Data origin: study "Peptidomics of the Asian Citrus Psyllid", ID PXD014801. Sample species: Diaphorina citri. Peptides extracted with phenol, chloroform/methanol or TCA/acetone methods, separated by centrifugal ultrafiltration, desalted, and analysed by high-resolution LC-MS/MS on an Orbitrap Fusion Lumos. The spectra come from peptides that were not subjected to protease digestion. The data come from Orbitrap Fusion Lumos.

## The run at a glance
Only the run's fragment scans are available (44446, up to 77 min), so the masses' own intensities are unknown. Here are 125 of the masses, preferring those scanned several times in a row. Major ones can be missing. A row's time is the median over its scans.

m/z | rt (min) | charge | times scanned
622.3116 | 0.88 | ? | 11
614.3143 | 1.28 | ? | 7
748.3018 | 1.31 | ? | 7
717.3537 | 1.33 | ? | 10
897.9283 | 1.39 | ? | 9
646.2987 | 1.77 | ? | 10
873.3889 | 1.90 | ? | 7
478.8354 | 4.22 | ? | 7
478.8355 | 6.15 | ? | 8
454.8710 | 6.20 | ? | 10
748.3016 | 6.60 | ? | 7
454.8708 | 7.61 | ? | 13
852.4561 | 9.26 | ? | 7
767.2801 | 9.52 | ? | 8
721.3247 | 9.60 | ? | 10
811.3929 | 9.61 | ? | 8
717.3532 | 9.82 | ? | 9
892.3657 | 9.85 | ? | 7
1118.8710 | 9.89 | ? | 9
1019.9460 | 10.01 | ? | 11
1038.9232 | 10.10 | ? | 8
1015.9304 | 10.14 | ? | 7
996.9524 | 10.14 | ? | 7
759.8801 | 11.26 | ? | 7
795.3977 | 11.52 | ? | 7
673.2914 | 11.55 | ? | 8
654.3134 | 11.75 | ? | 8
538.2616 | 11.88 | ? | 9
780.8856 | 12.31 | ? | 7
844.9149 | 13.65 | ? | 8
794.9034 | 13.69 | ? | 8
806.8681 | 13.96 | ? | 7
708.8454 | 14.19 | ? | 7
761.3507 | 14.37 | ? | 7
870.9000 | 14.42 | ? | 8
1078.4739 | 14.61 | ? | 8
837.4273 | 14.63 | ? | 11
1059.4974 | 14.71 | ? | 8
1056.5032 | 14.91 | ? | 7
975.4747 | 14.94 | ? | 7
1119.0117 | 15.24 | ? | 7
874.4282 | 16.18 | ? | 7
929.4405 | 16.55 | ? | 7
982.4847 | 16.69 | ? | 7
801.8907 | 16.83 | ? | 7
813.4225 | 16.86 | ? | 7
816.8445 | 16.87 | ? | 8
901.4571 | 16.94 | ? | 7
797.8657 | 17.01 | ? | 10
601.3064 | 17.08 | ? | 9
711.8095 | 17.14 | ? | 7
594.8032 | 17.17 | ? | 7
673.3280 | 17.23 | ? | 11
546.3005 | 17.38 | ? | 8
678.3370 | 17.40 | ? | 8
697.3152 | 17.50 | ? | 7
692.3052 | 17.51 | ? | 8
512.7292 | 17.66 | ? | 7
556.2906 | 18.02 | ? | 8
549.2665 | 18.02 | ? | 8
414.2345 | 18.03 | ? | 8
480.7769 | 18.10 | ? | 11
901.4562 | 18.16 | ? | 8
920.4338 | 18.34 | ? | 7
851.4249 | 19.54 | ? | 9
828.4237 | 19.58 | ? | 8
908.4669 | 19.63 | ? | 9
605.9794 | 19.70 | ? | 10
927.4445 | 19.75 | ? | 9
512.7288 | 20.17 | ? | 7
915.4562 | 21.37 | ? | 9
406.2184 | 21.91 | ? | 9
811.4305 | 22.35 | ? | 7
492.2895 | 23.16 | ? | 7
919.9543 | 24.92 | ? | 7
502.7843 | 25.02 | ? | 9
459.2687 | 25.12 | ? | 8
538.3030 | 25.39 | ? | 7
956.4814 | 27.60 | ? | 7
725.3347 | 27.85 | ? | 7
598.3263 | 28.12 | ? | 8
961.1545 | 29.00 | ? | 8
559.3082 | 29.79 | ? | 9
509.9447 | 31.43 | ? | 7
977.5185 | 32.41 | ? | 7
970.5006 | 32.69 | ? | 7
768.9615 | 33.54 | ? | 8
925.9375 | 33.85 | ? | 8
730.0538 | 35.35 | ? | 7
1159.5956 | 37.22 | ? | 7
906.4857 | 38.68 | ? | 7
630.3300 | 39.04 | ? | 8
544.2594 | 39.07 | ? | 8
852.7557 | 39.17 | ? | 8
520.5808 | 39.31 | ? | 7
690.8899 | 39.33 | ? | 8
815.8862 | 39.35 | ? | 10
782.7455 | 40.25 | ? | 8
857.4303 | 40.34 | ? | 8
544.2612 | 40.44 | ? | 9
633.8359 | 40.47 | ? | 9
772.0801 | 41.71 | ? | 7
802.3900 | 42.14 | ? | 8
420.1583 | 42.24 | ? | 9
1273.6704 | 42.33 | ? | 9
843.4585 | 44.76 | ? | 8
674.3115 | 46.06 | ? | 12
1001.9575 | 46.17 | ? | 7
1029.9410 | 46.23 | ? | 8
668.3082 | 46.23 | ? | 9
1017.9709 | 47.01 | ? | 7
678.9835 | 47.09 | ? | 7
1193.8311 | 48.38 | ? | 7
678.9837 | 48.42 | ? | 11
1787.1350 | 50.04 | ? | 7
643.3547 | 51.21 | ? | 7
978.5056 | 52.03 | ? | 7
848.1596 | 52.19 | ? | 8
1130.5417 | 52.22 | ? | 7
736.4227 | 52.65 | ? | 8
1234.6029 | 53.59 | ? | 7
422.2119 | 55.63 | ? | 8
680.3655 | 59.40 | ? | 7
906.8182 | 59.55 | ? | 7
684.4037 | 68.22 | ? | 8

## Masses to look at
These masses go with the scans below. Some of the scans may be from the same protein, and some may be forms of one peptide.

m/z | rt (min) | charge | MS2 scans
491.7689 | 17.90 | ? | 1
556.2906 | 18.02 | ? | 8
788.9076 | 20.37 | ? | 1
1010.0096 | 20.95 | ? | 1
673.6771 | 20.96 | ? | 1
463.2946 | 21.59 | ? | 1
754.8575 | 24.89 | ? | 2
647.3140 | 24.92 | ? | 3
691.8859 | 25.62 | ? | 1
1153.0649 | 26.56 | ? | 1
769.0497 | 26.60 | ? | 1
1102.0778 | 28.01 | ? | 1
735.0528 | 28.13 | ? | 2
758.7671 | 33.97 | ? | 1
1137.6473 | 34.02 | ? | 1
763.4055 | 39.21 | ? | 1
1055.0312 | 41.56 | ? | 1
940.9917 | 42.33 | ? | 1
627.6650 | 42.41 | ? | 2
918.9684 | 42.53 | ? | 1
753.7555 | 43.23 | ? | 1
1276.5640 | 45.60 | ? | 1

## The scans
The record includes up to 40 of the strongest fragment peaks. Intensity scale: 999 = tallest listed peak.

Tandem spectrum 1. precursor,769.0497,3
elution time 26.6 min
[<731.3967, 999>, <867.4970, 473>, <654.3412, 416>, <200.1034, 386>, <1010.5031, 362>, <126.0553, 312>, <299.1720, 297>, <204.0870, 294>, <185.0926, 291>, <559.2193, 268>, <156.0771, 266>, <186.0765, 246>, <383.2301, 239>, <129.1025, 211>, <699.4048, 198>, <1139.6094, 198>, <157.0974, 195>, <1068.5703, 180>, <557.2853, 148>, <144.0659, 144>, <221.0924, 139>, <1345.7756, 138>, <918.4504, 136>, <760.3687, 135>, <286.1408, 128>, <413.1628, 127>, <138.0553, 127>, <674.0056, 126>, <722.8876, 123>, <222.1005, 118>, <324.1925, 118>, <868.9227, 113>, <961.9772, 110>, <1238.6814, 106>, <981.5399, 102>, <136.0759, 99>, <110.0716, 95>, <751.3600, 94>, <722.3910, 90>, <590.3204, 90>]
Peptide call: SPTPSVCGDPPRETNIKIEQH
Confidence in the match: 0.90
Alternative assignments: nothing close
Labelled peaks: [(156.0771, "y1 +H"), (731.3967, "y12++"), (868.9227, "y15++ +CGD"), (961.9772, "y17++ +SV"), (1010.5031, "y18++ +P"), (674.0056, "y18+++"), (185.0926, "b2 +SP"), (286.1408, "b3 +T"), (722.3910, "y12-H2O++"), (722.8876, "y12-NH3++"), (157.0974, "a2"), (559.2193, "internal PSVCGD"), (110.0716, "immonium H")]

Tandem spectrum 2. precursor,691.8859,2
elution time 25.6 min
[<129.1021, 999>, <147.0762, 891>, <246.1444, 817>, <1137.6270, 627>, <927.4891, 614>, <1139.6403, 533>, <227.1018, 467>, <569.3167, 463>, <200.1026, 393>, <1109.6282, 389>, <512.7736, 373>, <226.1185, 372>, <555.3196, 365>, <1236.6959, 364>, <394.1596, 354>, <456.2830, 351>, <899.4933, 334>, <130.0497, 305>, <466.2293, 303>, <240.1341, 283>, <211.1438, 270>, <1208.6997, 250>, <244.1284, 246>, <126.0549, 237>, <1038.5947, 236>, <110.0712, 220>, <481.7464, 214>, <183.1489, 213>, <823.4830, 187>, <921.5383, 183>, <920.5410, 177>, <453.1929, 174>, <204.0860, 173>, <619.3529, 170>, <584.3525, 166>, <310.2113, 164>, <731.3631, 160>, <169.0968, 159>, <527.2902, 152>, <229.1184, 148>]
Peptide call: DKTTERPVPIVQ
Confidence in the match: 0.99
Alternative assignments: nothing close
Labelled peaks: [(147.0762, "y1 +Q"), (246.1444, "y2 +V"), (456.2830, "y4 +PI"), (1038.5947, "y9"), (1139.6403, "y10 +T"), (244.1284, "b2 +DK"), (731.3631, "b6"), (927.4891, "b8 +PV"), (512.7736, "b9++ +P"), (1137.6270, "b10 +I"), (569.3167, "b10++"), (1236.6959, "b11 +V"), (130.0497, "y1-NH3"), (229.1184, "y2-NH3"), (226.1185, "b2-H2O"), (227.1018, "b2-NH3"), (899.4933, "a8"), (1109.6282, "a10"), (1208.6997, "a11"), (183.1489, "internal PI-CO"), (211.1438, "internal PI"), (310.2113, "internal VPI")]

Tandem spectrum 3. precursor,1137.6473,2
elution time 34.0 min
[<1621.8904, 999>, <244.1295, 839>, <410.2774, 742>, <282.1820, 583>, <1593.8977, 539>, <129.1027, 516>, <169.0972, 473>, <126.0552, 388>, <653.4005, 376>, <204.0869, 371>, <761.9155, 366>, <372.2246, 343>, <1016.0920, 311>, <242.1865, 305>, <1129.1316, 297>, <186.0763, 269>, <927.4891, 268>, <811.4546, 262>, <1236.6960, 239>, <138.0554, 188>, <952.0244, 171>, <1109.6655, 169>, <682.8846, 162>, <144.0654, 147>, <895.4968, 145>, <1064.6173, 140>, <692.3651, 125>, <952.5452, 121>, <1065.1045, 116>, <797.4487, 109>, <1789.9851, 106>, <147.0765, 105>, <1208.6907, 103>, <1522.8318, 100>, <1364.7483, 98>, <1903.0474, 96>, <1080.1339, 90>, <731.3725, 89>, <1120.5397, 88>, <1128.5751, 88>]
Against scan 2, this peptide measures about 891.52 Da heavier. The peaks in common include scan 2's b2, b6, b8, b11 and y1.
Peptide call: DKTTERPVPIVQTGVPALKPQ
Confidence in the match: 0.99
Alternative assignments: nothing close
Labelled peaks: [(147.0765, "y1 +Q"), (372.2246, "y3 +KP"), (653.4005, "y6 +PAL"), (1080.1339, "y20++"), (244.1295, "b2 +DK"), (731.3725, "b6"), (927.4891, "b8 +PV"), (1236.6960, "b11 +PIV"), (1364.7483, "b12 +Q"), (682.8846, "b12++"), (1522.8318, "b14 +TG"), (761.9155, "b14++"), (1621.8904, "b15 +V"), (811.4546, "b15++"), (1789.9851, "b17 +PA"), (895.4968, "b17++"), (1903.0474, "b18 +L"), (952.0244, "b18++"), (1016.0920, "b19++ +K"), (1064.6173, "b20++ +P"), (1593.8977, "a15"), (1129.1316, "prec-NH3++"), (169.0972, "internal PA"), (242.1865, "internal LK"), (282.1820, "internal PAL"), (410.2774, "internal PALK")]

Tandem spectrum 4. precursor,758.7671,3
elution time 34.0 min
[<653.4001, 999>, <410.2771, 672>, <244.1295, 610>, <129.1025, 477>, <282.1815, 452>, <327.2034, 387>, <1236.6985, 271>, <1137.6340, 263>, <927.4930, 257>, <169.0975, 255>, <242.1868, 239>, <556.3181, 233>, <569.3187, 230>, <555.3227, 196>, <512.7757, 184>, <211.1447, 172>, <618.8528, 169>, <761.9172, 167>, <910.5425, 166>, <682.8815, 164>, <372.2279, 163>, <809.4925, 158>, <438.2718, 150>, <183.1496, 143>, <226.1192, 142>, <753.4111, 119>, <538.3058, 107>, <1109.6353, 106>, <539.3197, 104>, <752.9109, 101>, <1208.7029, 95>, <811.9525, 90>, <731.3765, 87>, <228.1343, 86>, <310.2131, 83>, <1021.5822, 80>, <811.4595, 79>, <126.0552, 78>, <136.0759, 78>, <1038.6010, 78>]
Same neutral mass as scan 3, at another charge and at about the same time. Shared peaks include scan 3's b6, b8, b11, b12++, b14++, b15++, y3 and y6.
Peptide call: DKTTERPVPIVQTGVPALKPQ
Confidence in the match: 0.98
Alternative assignments: nothing close
Labelled peaks: [(372.2279, "y3 +KPQ"), (653.4001, "y6 +PAL"), (327.2034, "y6++"), (809.4925, "y8 +GV"), (910.5425, "y9 +T"), (1038.6010, "y10 +Q"), (244.1295, "b2 +DK"), (731.3765, "b6"), (927.4930, "b8 +PV"), (512.7757, "b9++ +P"), (1137.6340, "b10 +I"), (569.3187, "b10++"), (1236.6985, "b11 +V"), (618.8528, "b11++"), (682.8815, "b12++ +Q"), (761.9172, "b14++ +TG"), (811.4595, "b15++ +V"), (539.3197, "y5-NH3"), (1021.5822, "y10-NH3"), (226.1192, "b2-H2O"), (752.9109, "b14-H2O++"), (753.4111, "b14-NH3++"), (1109.6353, "a10"), (1208.7029, "a11"), (169.0975, "internal PA"), (183.1496, "internal PI-CO"), (211.1447, "internal PI"), (228.1343, "internal VQ"), (242.1868, "internal LK"), (282.1815, "internal PAL"), (310.2131, "internal VPI"), (410.2771, "internal PALK"), (438.2718, "internal PIVQ")]

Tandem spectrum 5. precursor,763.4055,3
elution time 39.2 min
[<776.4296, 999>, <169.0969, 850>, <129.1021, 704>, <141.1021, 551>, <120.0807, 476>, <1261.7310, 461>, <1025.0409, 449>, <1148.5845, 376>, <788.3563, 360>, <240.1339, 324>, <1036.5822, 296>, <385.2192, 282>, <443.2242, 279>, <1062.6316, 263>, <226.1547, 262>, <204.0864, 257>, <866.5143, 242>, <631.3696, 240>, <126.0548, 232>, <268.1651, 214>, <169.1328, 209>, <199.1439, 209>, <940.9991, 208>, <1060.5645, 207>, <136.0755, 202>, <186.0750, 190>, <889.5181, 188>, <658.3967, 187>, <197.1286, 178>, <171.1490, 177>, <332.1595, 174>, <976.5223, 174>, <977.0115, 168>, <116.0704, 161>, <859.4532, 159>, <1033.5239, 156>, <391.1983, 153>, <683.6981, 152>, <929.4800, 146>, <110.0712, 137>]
Peptide call: APAPAYVNQDPKFIPIVRYE
Confidence in the match: 0.90
Alternative assignments: nothing close
Labelled peaks: [(776.4296, "y6"), (889.5181, "y7 +I"), (1036.5822, "y8 +F"), (1261.7310, "y10 +PK"), (631.3696, "y10++"), (940.9991, "y15++"), (976.5223, "y16++ +A"), (1025.0409, "y17++ +P"), (683.6981, "y17+++"), (1060.5645, "y18++ +A"), (169.0969, "b2 +AP"), (240.1339, "b3 +A"), (141.1021, "a2"), (226.1547, "internal PK"), (332.1595, "internal PAY"), (120.0807, "immonium F"), (136.0755, "immonium Y")]

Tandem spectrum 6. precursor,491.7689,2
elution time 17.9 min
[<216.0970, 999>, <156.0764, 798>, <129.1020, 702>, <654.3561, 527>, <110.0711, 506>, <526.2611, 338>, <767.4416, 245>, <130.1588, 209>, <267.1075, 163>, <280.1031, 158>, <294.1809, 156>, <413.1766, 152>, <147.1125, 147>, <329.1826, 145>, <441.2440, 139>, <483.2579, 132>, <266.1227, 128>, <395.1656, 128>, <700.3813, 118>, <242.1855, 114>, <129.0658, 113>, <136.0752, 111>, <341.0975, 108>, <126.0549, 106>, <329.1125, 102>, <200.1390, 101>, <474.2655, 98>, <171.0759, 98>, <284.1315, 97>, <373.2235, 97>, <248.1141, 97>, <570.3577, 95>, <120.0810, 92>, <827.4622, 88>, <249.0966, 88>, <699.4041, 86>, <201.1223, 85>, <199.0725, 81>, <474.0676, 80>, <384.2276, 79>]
Peptide call: TNIKIEQH
Confidence in the match: 0.99
Alternative assignments: nothing close
Labelled peaks: [(156.0764, "y1 +H"), (284.1315, "y2 +Q"), (413.1766, "y3 +E"), (526.2611, "y4 +I"), (654.3561, "y5 +K"), (767.4416, "y6 +I"), (384.2276, "y6++"), (441.2440, "y7++ +N"), (216.0970, "b2 +TN"), (329.1826, "b3 +I"), (570.3577, "b5 +KI"), (699.4041, "b6 +E"), (827.4622, "b7 +Q"), (266.1227, "y2-H2O"), (267.1075, "y2-NH3"), (395.1656, "y3-H2O"), (199.0725, "b2-NH3"), (483.2579, "prec-NH3++"), (242.1855, "internal IK"), (110.0711, "immonium H")]

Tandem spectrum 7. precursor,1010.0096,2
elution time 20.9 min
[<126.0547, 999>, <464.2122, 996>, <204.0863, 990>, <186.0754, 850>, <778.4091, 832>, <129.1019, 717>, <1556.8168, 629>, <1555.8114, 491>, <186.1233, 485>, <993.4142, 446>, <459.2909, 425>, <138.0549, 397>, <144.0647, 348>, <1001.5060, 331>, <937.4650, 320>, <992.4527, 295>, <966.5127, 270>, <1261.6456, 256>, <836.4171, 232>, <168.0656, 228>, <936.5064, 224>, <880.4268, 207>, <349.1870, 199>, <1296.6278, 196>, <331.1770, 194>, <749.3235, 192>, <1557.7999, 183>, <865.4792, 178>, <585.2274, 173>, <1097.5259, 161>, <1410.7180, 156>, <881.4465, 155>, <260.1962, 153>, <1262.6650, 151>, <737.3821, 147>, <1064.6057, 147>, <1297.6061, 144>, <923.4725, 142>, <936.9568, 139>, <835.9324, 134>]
Peptide call: GKYDPSGSYKAKYDAQLK
Confidence in the match: 0.99
Alternative assignments: nothing close
Labelled peaks: [(260.1962, "y2 +LK"), (459.2909, "y4 +AQ"), (737.3821, "y6 +YD"), (865.4792, "y7 +K"), (936.5064, "y8 +A"), (1064.6057, "y9 +K"), (1555.8114, "y14"), (778.4091, "y14++"), (186.1233, "b2 +GK"), (349.1870, "b3 +Y"), (464.2122, "b4 +D"), (880.4268, "b16++"), (936.9568, "b17++ +L"), (129.1019, "y1-H2O"), (331.1770, "b3-H2O"), (1001.5060, "prec-NH3++"), (1556.8168, "y14 isotope")]

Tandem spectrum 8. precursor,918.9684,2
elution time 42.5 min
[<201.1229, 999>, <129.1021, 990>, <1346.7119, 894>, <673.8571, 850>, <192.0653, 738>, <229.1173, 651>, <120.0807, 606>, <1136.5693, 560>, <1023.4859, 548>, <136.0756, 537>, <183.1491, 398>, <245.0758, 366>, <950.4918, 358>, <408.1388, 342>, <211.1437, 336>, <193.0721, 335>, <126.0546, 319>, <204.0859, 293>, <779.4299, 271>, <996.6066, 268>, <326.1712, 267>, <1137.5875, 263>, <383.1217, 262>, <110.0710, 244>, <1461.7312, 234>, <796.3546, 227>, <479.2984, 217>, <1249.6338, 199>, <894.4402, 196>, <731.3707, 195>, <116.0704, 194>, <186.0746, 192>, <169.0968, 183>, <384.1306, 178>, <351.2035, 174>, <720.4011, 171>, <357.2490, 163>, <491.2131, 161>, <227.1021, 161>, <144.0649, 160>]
Peptide call: DLFDPIIEDYHKGFK
Confidence in the match: 0.90
Alternative assignments: nothing close
Labelled peaks: [(351.2035, "y3 +GFK"), (479.2984, "y4 +K"), (894.4402, "y7 +DYH"), (1023.4859, "y8 +E"), (1136.5693, "y9 +I"), (1346.7119, "y11 +PI"), (673.8571, "y11++"), (1461.7312, "y12 +D"), (731.3707, "y12++"), (229.1173, "b2 +DL"), (491.2131, "b4 +FD"), (129.1021, "y1-H2O"), (201.1229, "a2"), (183.1491, "internal PI-CO"), (211.1437, "internal PI"), (245.0758, "internal ED"), (326.1712, "internal DPI"), (408.1388, "internal EDY"), (110.0710, "immonium H"), (120.0807, "immonium F"), (136.0756, "immonium Y")]

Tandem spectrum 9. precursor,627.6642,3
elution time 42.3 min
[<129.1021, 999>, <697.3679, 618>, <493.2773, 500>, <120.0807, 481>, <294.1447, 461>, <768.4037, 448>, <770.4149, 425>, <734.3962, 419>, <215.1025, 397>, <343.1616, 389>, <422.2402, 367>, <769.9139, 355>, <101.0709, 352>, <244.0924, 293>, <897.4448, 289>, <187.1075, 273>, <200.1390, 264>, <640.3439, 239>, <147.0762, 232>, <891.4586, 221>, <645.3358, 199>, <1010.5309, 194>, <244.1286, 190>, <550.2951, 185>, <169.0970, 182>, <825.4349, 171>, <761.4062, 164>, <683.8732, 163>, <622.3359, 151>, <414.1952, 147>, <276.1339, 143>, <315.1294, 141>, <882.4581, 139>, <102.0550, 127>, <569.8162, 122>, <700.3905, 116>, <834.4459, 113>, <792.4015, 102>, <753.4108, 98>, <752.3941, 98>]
Peptide call: VDQATLDKLEAGFAKFQ
Confidence in the match: 0.99
Alternative assignments: nothing close
Labelled peaks: [(147.0762, "y1 +Q"), (294.1447, "y2 +F"), (422.2402, "y3 +K"), (493.2773, "y4 +A"), (640.3439, "y5 +F"), (697.3679, "y6 +G"), (768.4037, "y7 +A"), (897.4448, "y8 +E"), (1010.5309, "y9 +L"), (569.8162, "y10++ +K"), (683.8732, "y12++ +LD"), (734.3962, "y13++ +T"), (769.9139, "y14++ +A"), (891.4586, "y16++ +DQ"), (215.1025, "b2 +VD"), (343.1616, "b3 +Q"), (414.1952, "b4 +A"), (276.1339, "y2-H2O"), (761.4062, "y14-NH3++"), (825.4349, "y15-NH3++"), (882.4581, "y16-H2O++"), (187.1075, "a2"), (200.1390, "internal AK"), (244.0924, "internal DQ"), (244.1286, "internal DK"), (315.1294, "internal DQA"), (101.0709, "immonium Q"), (102.0550, "immonium E"), (120.0807, "immonium F"), (770.4149, "y14++ isotope")]

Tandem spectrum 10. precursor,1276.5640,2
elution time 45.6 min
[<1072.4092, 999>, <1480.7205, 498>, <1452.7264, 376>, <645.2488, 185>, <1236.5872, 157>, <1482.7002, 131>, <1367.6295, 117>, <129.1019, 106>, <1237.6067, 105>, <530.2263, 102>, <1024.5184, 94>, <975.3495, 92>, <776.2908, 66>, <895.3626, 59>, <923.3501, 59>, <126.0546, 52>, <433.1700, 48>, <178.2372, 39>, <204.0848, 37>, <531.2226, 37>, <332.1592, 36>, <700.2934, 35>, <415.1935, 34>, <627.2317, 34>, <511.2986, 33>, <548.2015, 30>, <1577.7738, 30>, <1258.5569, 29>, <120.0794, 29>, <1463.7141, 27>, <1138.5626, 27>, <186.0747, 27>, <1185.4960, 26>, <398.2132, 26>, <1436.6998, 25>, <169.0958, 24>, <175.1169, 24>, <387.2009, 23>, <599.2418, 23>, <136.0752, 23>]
Peptide call: SGPRLPGTGSNPDMLPPGYDDMFM
Confidence in the match: 0.90
Alternative assignments: nothing close
Labelled peaks: [(975.3495, "y8"), (1072.4092, "y9 +P"), (1185.4960, "y10 +L"), (398.2132, "b4"), (511.2986, "b5 +L"), (1024.5184, "b11"), (1236.5872, "b13 +PD"), (1367.6295, "b14 +M"), (1480.7205, "b15 +L"), (1577.7738, "b16 +P"), (1452.7264, "a15"), (433.1700, "internal PGYD"), (530.2263, "internal PPGYD"), (548.2015, "internal PGYDD"), (645.2488, "internal PPGYDD"), (120.0794, "immonium F"), (136.0752, "immonium Y")]

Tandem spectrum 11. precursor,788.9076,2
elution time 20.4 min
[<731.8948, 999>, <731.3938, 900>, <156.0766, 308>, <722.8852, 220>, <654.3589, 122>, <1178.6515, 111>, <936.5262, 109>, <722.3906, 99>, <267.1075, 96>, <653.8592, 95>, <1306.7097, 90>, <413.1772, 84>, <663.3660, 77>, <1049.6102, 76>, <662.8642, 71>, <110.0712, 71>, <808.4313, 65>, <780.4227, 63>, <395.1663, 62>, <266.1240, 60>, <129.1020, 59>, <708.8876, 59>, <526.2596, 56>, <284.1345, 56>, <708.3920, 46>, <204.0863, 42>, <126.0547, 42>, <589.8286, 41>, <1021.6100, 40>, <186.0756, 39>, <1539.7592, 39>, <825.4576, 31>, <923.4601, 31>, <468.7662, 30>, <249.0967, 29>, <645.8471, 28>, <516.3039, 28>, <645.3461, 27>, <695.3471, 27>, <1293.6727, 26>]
Relative to scan 6, the neutral mass is about 594.28 Da heavier. Shared peaks include that scan's y1, y2, y3, y4 and y5. Shifted by that mass: scan 6's b3 to 923.4601 (b8 here), b6 to 1293.6727 (b11 here).
Peptide call: DPPRETNIKIEQH
Confidence in the match: 0.99
Alternative assignments: nothing close
Labelled peaks: [(156.0766, "y1 +H"), (284.1345, "y2 +Q"), (413.1772, "y3 +E"), (526.2596, "y4 +I"), (654.3589, "y5 +K"), (731.3938, "y12++"), (923.4601, "b8"), (1293.6727, "b11 +KIE"), (266.1240, "y2-H2O"), (267.1075, "y2-NH3"), (395.1663, "y3-H2O"), (722.3906, "y12-H2O++"), (722.8852, "y12-NH3++"), (695.3471, "internal PPRETN"), (110.0712, "immonium H"), (731.8948, "y12++ isotope")]

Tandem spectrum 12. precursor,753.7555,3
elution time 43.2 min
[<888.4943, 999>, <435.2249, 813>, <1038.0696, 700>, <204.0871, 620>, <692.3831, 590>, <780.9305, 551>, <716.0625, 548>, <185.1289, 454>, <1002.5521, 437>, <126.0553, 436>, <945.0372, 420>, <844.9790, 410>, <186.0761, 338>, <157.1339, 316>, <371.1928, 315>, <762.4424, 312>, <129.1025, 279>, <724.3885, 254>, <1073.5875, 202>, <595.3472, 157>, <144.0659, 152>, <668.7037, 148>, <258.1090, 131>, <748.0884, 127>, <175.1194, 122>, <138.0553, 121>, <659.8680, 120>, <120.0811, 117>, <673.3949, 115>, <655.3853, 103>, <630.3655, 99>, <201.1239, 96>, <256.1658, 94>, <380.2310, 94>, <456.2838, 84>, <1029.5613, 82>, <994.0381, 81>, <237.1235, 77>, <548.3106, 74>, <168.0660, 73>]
Peptide call: LAADLSKLEEIAGRYNLQVR
Confidence in the match: 0.99
Alternative assignments: nothing close
Labelled peaks: [(175.1194, "y1 +R"), (595.3472, "y10++"), (659.8680, "y11++ +E"), (724.3885, "y12++ +E"), (780.9305, "y13++ +L"), (844.9790, "y14++ +K"), (888.4943, "y15++ +S"), (945.0372, "y16++ +L"), (1002.5521, "y17++ +D"), (668.7037, "y17+++"), (1038.0696, "y18++ +A"), (692.3831, "y18+++"), (1073.5875, "y19++ +A"), (716.0625, "y19+++"), (185.1289, "b2 +LA"), (256.1658, "b3 +A"), (371.1928, "b4 +D"), (994.0381, "y17-NH3++"), (1029.5613, "y18-NH3++"), (157.1339, "a2"), (201.1239, "internal LS"), (258.1090, "internal AAD")]

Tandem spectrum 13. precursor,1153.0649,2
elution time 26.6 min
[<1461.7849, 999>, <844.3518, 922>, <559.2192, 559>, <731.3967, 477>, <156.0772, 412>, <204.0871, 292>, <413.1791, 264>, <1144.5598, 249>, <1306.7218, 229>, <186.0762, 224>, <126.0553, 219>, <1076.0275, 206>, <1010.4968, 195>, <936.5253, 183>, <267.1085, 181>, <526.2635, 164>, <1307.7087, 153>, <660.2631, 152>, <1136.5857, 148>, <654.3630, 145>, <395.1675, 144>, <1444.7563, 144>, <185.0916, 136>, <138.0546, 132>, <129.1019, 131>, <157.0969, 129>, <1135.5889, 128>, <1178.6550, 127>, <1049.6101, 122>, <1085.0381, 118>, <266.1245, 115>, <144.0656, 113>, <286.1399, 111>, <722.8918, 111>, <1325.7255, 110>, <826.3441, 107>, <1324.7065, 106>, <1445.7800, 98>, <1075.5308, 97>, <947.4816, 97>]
The same neutral mass as scan 1, at another charge and at about the same time. Recurring here: that scan's b2, b3, y1, y12++ and y18++.
Peptide call: SPTPSVCGDPPRETNIKIEQH
Confidence in the match: 0.90
Alternative assignments: nothing close
Labelled peaks: [(156.0772, "y1 +H"), (413.1791, "y3 +EQ"), (526.2635, "y4 +I"), (654.3630, "y5 +K"), (1461.7849, "y12"), (731.3967, "y12++"), (1010.4968, "y18++"), (185.0916, "b2 +SP"), (286.1399, "b3 +T"), (844.3518, "b9"), (1075.5308, "b20++"), (266.1245, "y2-H2O"), (267.1085, "y2-NH3"), (395.1675, "y3-H2O"), (1444.7563, "y12-NH3"), (826.3441, "b9-H2O"), (157.0969, "a2"), (1144.5598, "prec-NH3++"), (559.2192, "internal PSVCGD"), (1076.0275, "b20++ isotope")]

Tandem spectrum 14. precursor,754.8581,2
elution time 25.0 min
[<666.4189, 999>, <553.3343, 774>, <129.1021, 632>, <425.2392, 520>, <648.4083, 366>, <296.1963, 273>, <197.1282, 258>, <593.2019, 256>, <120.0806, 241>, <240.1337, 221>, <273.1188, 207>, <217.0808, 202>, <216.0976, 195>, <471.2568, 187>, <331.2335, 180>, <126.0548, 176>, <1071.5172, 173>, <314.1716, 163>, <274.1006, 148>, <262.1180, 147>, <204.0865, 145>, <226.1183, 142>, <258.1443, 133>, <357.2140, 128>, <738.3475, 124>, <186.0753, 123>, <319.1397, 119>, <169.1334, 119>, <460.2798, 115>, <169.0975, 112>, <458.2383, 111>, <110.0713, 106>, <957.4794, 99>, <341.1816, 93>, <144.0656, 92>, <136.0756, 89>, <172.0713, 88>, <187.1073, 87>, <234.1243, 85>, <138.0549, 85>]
Peptide call: SNKGANQSGINFGNT
Confidence in the match: 0.60
Alternative assignments: none of these (prob. 0.40)
Labelled peaks: [(458.2383, "b5"), (957.4794, "b10"), (1071.5172, "b11 +N"), (216.0976, "y2-H2O"), (217.0808, "y2-NH3"), (273.1188, "y3-H2O"), (274.1006, "y3-NH3"), (120.0806, "immonium F")]

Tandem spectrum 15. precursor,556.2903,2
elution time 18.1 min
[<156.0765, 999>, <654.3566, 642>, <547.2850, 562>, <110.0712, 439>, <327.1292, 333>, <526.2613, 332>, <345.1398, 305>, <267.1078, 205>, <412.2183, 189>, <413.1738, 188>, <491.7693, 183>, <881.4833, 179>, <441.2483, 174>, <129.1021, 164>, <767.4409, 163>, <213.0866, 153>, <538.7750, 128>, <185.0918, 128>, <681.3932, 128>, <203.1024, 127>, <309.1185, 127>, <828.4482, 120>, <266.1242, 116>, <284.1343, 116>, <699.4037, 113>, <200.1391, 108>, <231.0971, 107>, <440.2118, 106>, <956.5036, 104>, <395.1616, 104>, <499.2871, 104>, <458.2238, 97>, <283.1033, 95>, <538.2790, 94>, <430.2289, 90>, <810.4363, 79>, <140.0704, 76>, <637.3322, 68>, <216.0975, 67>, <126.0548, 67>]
Against scan 6, this peptide measures about 129.04 Da heavier. Recurring here: that scan's y1, y2, y3, y4, y5, y6 and y7++. Moved by the same mass: that scan's b2 to 345.1398 (b3 here), b3 to 458.2238 (b4 here), b5 to 699.4037 (b6 here), b6 to 828.4482 (b7 here), b7 to 956.5036 (b8 here).
Peptide call: ETNIKIEQH
Confidence in the match: 0.99
Alternative assignments: nothing close
Labelled peaks: [(156.0765, "y1 +H"), (284.1343, "y2 +Q"), (413.1738, "y3 +E"), (526.2613, "y4 +I"), (654.3566, "y5 +K"), (767.4409, "y6 +I"), (881.4833, "y7 +N"), (441.2483, "y7++"), (491.7693, "y8++ +T"), (231.0971, "b2 +ET"), (345.1398, "b3 +N"), (458.2238, "b4 +I"), (699.4037, "b6 +KI"), (828.4482, "b7 +E"), (956.5036, "b8 +Q"), (266.1242, "y2-H2O"), (267.1078, "y2-NH3"), (637.3322, "y5-NH3"), (213.0866, "b2-H2O"), (327.1292, "b3-H2O"), (440.2118, "b4-H2O"), (681.3932, "b6-H2O"), (810.4363, "b7-H2O"), (203.1024, "a2"), (430.2289, "a4"), (547.2850, "prec-H2O++"), (216.0975, "internal TN"), (499.2871, "internal KIEQ"), (110.0712, "immonium H")]

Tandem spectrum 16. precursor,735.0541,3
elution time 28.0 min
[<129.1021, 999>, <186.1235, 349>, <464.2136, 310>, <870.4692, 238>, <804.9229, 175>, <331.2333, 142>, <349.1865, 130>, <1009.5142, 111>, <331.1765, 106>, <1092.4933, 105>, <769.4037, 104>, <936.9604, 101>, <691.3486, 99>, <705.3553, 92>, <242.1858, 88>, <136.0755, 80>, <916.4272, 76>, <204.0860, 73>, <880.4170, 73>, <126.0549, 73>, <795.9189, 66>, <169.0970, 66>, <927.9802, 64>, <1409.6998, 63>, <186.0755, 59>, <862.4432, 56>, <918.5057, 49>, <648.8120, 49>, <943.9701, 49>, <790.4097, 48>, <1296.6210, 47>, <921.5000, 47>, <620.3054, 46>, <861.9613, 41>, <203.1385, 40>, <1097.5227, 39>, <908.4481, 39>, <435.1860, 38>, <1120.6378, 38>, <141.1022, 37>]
Relative to scan 7, the neutral mass is about 184.14 Da heavier. Recurring here: scan 7's b2, b3, b4, b16++ and b17++. Moved by the same mass, divided by the ion's charge: scan 7's y6 to 921.5000 (y8 here), y8 to 1120.6378 (y10 here), y14++ to 870.4692 (y16++ here).
Peptide call: GKYDPSGSYKAKYDAQLKAL
Confidence in the match: 0.90
Alternative assignments: nothing close
Labelled peaks: [(203.1385, "y2 +AL"), (331.2333, "y3 +K"), (921.5000, "y8"), (1120.6378, "y10 +AK"), (870.4692, "y16++"), (927.9802, "y17++ +D"), (1009.5142, "y18++ +Y"), (186.1235, "b2 +GK"), (349.1865, "b3 +Y"), (464.2136, "b4 +D"), (880.4170, "b16++"), (936.9604, "b17++ +L"), (861.9613, "y16-NH3++"), (169.0970, "b2-NH3"), (331.1765, "b3-H2O"), (242.1858, "internal LK"), (620.3054, "internal PSGSYK"), (136.0755, "immonium Y")]

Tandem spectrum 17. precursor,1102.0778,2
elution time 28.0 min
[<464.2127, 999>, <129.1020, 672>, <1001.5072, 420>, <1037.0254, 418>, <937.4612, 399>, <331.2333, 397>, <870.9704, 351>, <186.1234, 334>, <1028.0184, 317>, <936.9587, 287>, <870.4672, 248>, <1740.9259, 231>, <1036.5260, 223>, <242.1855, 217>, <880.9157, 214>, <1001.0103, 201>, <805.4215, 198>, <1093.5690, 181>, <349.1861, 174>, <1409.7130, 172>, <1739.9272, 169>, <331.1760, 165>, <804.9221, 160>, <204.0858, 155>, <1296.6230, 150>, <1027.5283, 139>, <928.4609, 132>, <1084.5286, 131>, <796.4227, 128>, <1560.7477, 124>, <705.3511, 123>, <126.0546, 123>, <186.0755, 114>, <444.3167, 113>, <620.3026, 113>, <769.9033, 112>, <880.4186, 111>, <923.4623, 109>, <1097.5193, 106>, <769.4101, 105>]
Same neutral mass as scan 16, at another charge and at about the same time. Shared peaks include scan 16's b2, b3, b4, b16++, b17++, y3 and y16++.
Peptide call: GKYDPSGSYKAKYDAQLKAL
Confidence in the match: 0.90
Alternative assignments: nothing close
Labelled peaks: [(331.2333, "y3 +KAL"), (444.3167, "y4 +L"), (1739.9272, "y16"), (870.4672, "y16++"), (186.1234, "b2 +GK"), (349.1861, "b3 +Y"), (464.2127, "b4 +D"), (880.4186, "b16++"), (936.9587, "b17++ +L"), (1001.0103, "b18++ +K"), (1036.5260, "b19++ +A"), (331.1760, "b3-H2O"), (1027.5283, "b19-H2O++"), (1028.0184, "b19-NH3++"), (242.1855, "internal LK"), (620.3026, "internal PSGSYK"), (870.9704, "y16++ isotope"), (880.9157, "b16++ isotope"), (937.4612, "b17++ isotope"), (1001.5072, "b18++ isotope"), (1037.0254, "b19++ isotope"), (1740.9259, "y16 isotope")]

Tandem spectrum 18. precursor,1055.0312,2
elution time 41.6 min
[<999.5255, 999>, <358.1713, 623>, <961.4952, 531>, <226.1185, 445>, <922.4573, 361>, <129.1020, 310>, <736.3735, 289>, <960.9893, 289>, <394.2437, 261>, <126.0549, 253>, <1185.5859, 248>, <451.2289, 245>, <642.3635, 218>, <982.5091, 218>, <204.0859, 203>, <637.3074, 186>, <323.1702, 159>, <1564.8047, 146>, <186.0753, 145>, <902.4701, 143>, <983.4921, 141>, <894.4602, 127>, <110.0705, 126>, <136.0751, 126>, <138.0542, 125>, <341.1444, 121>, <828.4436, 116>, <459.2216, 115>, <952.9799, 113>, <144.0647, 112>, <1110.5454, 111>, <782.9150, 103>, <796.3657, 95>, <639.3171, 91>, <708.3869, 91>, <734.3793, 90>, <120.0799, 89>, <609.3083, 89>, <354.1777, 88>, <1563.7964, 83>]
Peptide call: TSPPQQWVWPPAKFTPQN
Confidence in the match: 0.90
Alternative assignments: nothing close
Labelled peaks: [(358.1713, "y3 +PQN"), (459.2216, "y4 +T"), (734.3793, "y6 +KF"), (902.4701, "y8 +PA"), (999.5255, "y9 +P"), (1185.5859, "y10 +W"), (960.9893, "y16++"), (639.3171, "b6"), (1110.5454, "b9 +WVW"), (341.1444, "y3-NH3"), (982.5091, "y9-NH3"), (323.1702, "internal PPQ"), (354.1777, "internal PQQ"), (394.2437, "internal PPAK"), (451.2289, "internal PPQQ"), (637.3074, "internal PPQQW"), (642.3635, "internal PPAKFT"), (736.3735, "internal PPQQWV"), (120.0799, "immonium F"), (961.4952, "y16++ isotope")]

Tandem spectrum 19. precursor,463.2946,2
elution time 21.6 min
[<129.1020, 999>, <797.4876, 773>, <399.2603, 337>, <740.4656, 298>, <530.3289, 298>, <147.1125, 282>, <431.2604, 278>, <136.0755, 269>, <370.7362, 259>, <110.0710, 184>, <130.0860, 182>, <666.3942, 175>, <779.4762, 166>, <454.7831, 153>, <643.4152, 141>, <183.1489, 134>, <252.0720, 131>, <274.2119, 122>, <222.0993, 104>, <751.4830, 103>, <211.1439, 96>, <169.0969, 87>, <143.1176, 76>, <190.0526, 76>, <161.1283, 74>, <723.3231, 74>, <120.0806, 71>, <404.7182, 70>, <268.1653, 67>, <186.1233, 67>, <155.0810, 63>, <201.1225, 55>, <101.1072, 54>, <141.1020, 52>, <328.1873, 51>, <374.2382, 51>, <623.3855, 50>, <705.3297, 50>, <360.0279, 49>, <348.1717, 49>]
Peptide call: KGPLVGGGIK
Confidence in the match: 0.99
Alternative assignments: nothing close
Labelled peaks: [(147.1125, "y1 +K"), (374.2382, "y4 +GGI"), (431.2604, "y5 +G"), (530.3289, "y6 +V"), (643.4152, "y7 +L"), (740.4656, "y8 +P"), (370.7362, "y8++"), (797.4876, "y9 +G"), (186.1233, "b2 +KG"), (666.3942, "b8"), (779.4762, "b9 +I"), (129.1020, "y1-H2O"), (130.0860, "y1-NH3"), (169.0969, "b2-NH3"), (268.1653, "b6-NH3++"), (101.1072, "a1"), (751.4830, "a9"), (454.7831, "prec-NH3++"), (155.0810, "internal GP"), (183.1489, "internal PL-CO"), (211.1439, "internal PL")]

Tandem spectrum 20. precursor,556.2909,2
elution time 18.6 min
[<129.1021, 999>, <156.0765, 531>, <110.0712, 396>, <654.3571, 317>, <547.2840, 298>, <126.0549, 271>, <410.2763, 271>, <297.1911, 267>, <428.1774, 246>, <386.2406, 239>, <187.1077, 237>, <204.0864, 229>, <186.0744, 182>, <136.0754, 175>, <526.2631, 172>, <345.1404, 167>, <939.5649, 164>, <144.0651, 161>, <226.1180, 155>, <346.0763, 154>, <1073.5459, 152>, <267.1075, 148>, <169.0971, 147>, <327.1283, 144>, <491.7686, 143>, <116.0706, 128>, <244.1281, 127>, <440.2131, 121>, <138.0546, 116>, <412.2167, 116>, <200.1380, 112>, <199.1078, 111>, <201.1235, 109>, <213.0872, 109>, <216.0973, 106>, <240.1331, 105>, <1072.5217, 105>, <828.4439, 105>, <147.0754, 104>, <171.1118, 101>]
The same precursor as scan 15 and at about the same time. The peaks in common include scan 15's b3, b7, y1, y4, y5 and y8++.
Peptide call: ETNIKIEQH
Confidence in the match: 0.99
Alternative assignments: nothing close
Labelled peaks: [(156.0765, "y1 +H"), (526.2631, "y4 +IEQ"), (654.3571, "y5 +K"), (491.7686, "y8++ +TNI"), (345.1404, "b3 +ETN"), (828.4439, "b7"), (267.1075, "y2-NH3"), (213.0872, "b2-H2O"), (327.1283, "b3-H2O"), (440.2131, "b4-H2O"), (547.2840, "prec-H2O++"), (110.0712, "immonium H")]

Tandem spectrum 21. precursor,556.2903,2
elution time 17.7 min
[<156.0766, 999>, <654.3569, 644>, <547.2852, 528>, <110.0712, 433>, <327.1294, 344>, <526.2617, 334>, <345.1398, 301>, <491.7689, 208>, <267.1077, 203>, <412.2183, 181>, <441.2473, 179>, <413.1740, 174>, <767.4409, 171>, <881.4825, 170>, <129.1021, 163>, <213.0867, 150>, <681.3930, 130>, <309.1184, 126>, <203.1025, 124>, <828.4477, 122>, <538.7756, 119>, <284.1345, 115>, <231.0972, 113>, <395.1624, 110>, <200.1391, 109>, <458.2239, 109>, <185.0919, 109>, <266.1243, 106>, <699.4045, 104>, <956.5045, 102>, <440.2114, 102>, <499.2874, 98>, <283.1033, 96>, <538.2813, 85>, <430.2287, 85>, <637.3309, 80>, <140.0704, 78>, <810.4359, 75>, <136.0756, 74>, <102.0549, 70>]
The same precursor as scan 15 and at about the same time. Shared peaks include scan 15's y2, y3, y4, y5, y6, y7, y7++ and y8++.
Peptide call: ETNIKIEQH
Confidence in the match: 0.99
Alternative assignments: nothing close
Labelled peaks: [(156.0766, "y1 +H"), (284.1345, "y2 +Q"), (413.1740, "y3 +E"), (526.2617, "y4 +I"), (654.3569, "y5 +K"), (767.4409, "y6 +I"), (881.4825, "y7 +N"), (441.2473, "y7++"), (491.7689, "y8++ +T"), (231.0972, "b2 +ET"), (345.1398, "b3 +N"), (458.2239, "b4 +I"), (699.4045, "b6 +KI"), (828.4477, "b7 +E"), (956.5045, "b8 +Q"), (266.1243, "y2-H2O"), (267.1077, "y2-NH3"), (395.1624, "y3-H2O"), (637.3309, "y5-NH3"), (213.0867, "b2-H2O"), (327.1294, "b3-H2O"), (440.2114, "b4-H2O"), (681.3930, "b6-H2O"), (810.4359, "b7-H2O"), (102.0549, "a1"), (203.1025, "a2"), (430.2287, "a4"), (547.2852, "prec-H2O++"), (499.2874, "internal KIEQ"), (110.0712, "immonium H")]

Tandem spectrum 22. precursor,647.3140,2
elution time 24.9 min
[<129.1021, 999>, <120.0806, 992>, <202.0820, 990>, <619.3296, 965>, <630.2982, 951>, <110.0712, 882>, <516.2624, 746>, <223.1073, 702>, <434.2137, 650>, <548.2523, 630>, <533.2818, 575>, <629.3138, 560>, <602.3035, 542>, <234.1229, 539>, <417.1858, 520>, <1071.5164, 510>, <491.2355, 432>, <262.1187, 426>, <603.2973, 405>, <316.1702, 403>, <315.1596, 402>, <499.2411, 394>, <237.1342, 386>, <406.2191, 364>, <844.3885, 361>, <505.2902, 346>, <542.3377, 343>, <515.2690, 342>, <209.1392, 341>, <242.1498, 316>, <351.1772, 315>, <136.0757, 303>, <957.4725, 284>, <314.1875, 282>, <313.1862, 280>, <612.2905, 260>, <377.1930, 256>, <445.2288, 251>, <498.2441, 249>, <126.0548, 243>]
Peptide call: SNKGANQSGINFG
Confidence in the match: 0.90
Alternative assignments: nothing close
Labelled peaks: [(223.1073, "y2 +FG"), (202.0820, "b2 +SN"), (844.3885, "b9"), (957.4725, "b10 +I"), (1071.5164, "b11 +N"), (120.0806, "immonium F")]

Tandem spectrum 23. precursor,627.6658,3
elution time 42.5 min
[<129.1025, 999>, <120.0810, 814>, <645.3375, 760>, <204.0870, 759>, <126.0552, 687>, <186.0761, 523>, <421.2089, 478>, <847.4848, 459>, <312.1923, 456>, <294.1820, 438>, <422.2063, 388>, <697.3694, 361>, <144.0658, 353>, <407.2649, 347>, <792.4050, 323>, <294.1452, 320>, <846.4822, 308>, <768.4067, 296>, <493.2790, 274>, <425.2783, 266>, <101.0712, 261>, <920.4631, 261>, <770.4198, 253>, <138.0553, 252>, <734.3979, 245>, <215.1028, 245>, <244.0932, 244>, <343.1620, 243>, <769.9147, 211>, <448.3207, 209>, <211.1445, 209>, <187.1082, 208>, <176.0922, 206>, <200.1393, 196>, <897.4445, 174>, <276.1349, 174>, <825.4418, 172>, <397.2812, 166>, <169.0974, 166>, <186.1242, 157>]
The same precursor as scan 9 and at about the same time. Recurring here: that scan's b3, y2, y4, y6, y7, y8, y13++ and y14++.
Peptide call: VDQATLDKLEAGFAKFQ
Confidence in the match: 0.99
Alternative assignments: nothing close
Labelled peaks: [(294.1452, "y2 +FQ"), (493.2790, "y4 +AK"), (697.3694, "y6 +GF"), (768.4067, "y7 +A"), (897.4445, "y8 +E"), (734.3979, "y13++"), (769.9147, "y14++ +A"), (215.1028, "b2 +VD"), (343.1620, "b3 +Q"), (276.1349, "y2-H2O"), (187.1082, "a2"), (101.0712, "immonium Q"), (120.0810, "immonium F"), (770.4198, "y14++ isotope")]

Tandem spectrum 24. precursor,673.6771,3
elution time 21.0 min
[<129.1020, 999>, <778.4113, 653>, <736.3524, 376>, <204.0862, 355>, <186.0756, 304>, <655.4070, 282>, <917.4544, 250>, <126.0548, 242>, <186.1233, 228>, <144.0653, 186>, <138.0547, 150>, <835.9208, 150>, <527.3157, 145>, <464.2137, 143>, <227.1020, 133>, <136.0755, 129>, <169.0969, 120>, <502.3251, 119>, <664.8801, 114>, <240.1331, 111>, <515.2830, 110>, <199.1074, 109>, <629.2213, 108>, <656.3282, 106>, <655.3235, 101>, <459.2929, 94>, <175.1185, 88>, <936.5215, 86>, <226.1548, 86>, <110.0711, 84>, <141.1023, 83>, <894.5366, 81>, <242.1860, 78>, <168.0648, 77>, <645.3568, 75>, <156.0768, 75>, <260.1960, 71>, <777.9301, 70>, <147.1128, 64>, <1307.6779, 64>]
Same neutral mass as scan 7, in a different charge state and at about the same time. Shared peaks include that scan's b2, b4, y2, y4, y8 and y14++.
Peptide call: GKYDPSGSYKAKYDAQLK
Confidence in the match: 0.90
Alternative assignments: nothing close
Labelled peaks: [(147.1128, "y1 +K"), (260.1960, "y2 +L"), (459.2929, "y4 +AQ"), (936.5215, "y8"), (778.4113, "y14++"), (835.9208, "y15++ +D"), (917.4544, "y16++ +Y"), (186.1233, "b2 +GK"), (464.2137, "b4 +YD"), (129.1020, "y1-H2O"), (242.1860, "y2-H2O"), (169.0969, "b2-NH3"), (136.0755, "immonium Y")]

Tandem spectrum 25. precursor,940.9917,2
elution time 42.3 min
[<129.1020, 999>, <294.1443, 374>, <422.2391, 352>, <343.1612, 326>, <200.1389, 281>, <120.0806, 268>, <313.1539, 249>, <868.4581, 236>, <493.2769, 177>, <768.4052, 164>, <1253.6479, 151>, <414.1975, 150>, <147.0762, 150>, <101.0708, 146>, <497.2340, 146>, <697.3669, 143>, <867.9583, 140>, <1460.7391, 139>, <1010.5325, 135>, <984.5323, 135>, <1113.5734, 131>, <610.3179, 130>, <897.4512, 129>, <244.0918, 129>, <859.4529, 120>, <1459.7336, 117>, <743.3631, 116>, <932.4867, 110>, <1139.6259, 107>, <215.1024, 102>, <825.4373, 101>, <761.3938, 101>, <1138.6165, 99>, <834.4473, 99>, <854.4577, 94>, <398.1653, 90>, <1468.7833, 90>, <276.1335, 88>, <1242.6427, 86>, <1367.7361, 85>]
The same neutral mass as scan 9, at another charge and at about the same time. Recurring here: that scan's y1, y2, y3, y4, y6, y7, y8 and y9.
Peptide call: VDQATLDKLEAGFAKFQ
Confidence in the match: 0.99
Alternative assignments: nothing close
Labelled peaks: [(147.0762, "y1 +Q"), (294.1443, "y2 +F"), (422.2391, "y3 +K"), (493.2769, "y4 +A"), (697.3669, "y6 +GF"), (768.4052, "y7 +A"), (897.4512, "y8 +E"), (1010.5325, "y9 +L"), (1138.6165, "y10 +K"), (1253.6479, "y11 +D"), (215.1024, "b2 +VD"), (343.1612, "b3 +Q"), (414.1975, "b4 +A"), (743.3631, "b7 +TLD"), (984.5323, "b9 +KL"), (1113.5734, "b10 +E"), (1459.7336, "b14"), (867.9583, "b16++ +KF"), (276.1335, "y2-H2O"), (761.3938, "y14-NH3++"), (825.4373, "y15-NH3++"), (497.2340, "b5-H2O"), (610.3179, "b6-H2O"), (859.4529, "b16-NH3++"), (932.4867, "prec-NH3++"), (200.1389, "internal AK"), (244.0918, "internal DQ"), (101.0708, "immonium Q"), (120.0806, "immonium F"), (868.4581, "b16++ isotope"), (1139.6259, "y10 isotope"), (1460.7391, "b14 isotope")]

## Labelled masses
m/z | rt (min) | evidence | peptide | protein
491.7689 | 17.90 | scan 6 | TNIKIEQH | Protein lethal(2)essential for life-like (A0A1S3DSB7)
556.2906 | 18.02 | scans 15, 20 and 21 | ETNIKIEQH | Protein lethal(2)essential for life-like (A0A1S3DSB7)
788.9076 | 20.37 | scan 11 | DPPRETNIKIEQH | Protein lethal(2)essential for life-like (A0A1S3DSB7)
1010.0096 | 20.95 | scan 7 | GKYDPSGSYKAKYDAQLK | Ejaculatory bulb-specific protein 3-like (A0A1S3DC40)
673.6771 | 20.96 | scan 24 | GKYDPSGSYKAKYDAQLK | Ejaculatory bulb-specific protein 3-like (A0A1S3DC40)
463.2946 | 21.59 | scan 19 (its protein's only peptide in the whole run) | KGPLVGGGIK | Translation machinery-associated protein 7 homolog (A0A3Q0IRK5) (rests on one peptide)
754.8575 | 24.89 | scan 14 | SNKGANQSGINFGNT (uncertain) | Transgelin (A0A3Q0IKN8), if the peptide is right
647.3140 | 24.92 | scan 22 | SNKGANQSGINFG | Transgelin (A0A3Q0IKN8)
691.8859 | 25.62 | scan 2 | DKTTERPVPIVQ | Protein lethal(2)essential for life-like (A0A1S3DSB7)
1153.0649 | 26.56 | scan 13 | SPTPSVCGDPPRETNIKIEQH | Protein lethal(2)essential for life-like (A0A1S3DSB7)
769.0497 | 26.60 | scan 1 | SPTPSVCGDPPRETNIKIEQH | Protein lethal(2)essential for life-like (A0A1S3DSB7)
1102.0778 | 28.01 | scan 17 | GKYDPSGSYKAKYDAQLKAL | Ejaculatory bulb-specific protein 3-like (A0A1S3DC40)
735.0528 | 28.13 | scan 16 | GKYDPSGSYKAKYDAQLKAL | Ejaculatory bulb-specific protein 3-like (A0A1S3DC40)
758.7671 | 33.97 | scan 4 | DKTTERPVPIVQTGVPALKPQ | Protein lethal(2)essential for life-like (A0A1S3DSB7)
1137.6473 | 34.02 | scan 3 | DKTTERPVPIVQTGVPALKPQ | Protein lethal(2)essential for life-like (A0A1S3DSB7)
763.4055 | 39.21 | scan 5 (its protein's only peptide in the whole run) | APAPAYVNQDPKFIPIVRYE | Endocuticle structural glycoprotein SgAbd-2-like isoform X1 (A0A1S4EFG5) (rests on one peptide)
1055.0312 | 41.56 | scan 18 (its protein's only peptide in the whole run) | TSPPQQWVWPPAKFTPQN | NADH dehydrogenase [ubiquinone] 1 alpha subcomplex subunit 5-like (A0A3Q0JKY4) (rests on one peptide)
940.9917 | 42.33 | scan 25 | VDQATLDKLEAGFAKFQ | arginine kinase (A0A3Q0J1H2)
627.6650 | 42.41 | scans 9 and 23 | VDQATLDKLEAGFAKFQ | arginine kinase (A0A3Q0J1H2)
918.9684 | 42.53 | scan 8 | DLFDPIIEDYHKGFK | arginine kinase (A0A3Q0J1H2)
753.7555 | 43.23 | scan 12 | LAADLSKLEEIAGRYNLQVR | arginine kinase (A0A3Q0J1H2)
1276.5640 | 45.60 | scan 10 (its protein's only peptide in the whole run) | SGPRLPGTGSNPDMLPPGYDDMFM | Proteasome inhibitor PI31 subunit (A0A1S3DGC0) (rests on one peptide)

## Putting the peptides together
- Scans 1, 2, 3, 4, 6, 11, 13, 15, 20 and 21: 6 peptides of Protein lethal(2)essential for life-like (LOC103523529, A0A1S3DSB7). These scans cover residues 104-124 and 141-161 of its 161 residues.
- Scans 7, 16, 17 and 24: 2 peptides of Ejaculatory bulb-specific protein 3-like (LOC103515702, A0A1S3DC40). These scans cover residues 105-124 of its 124 residues.
- Scans 8, 9, 12, 23 and 25: 3 peptides of arginine kinase (LOC103508767, A0A3Q0J1H2). These scans cover residues 33-49, 110-124 and 320-339 of its 339 residues.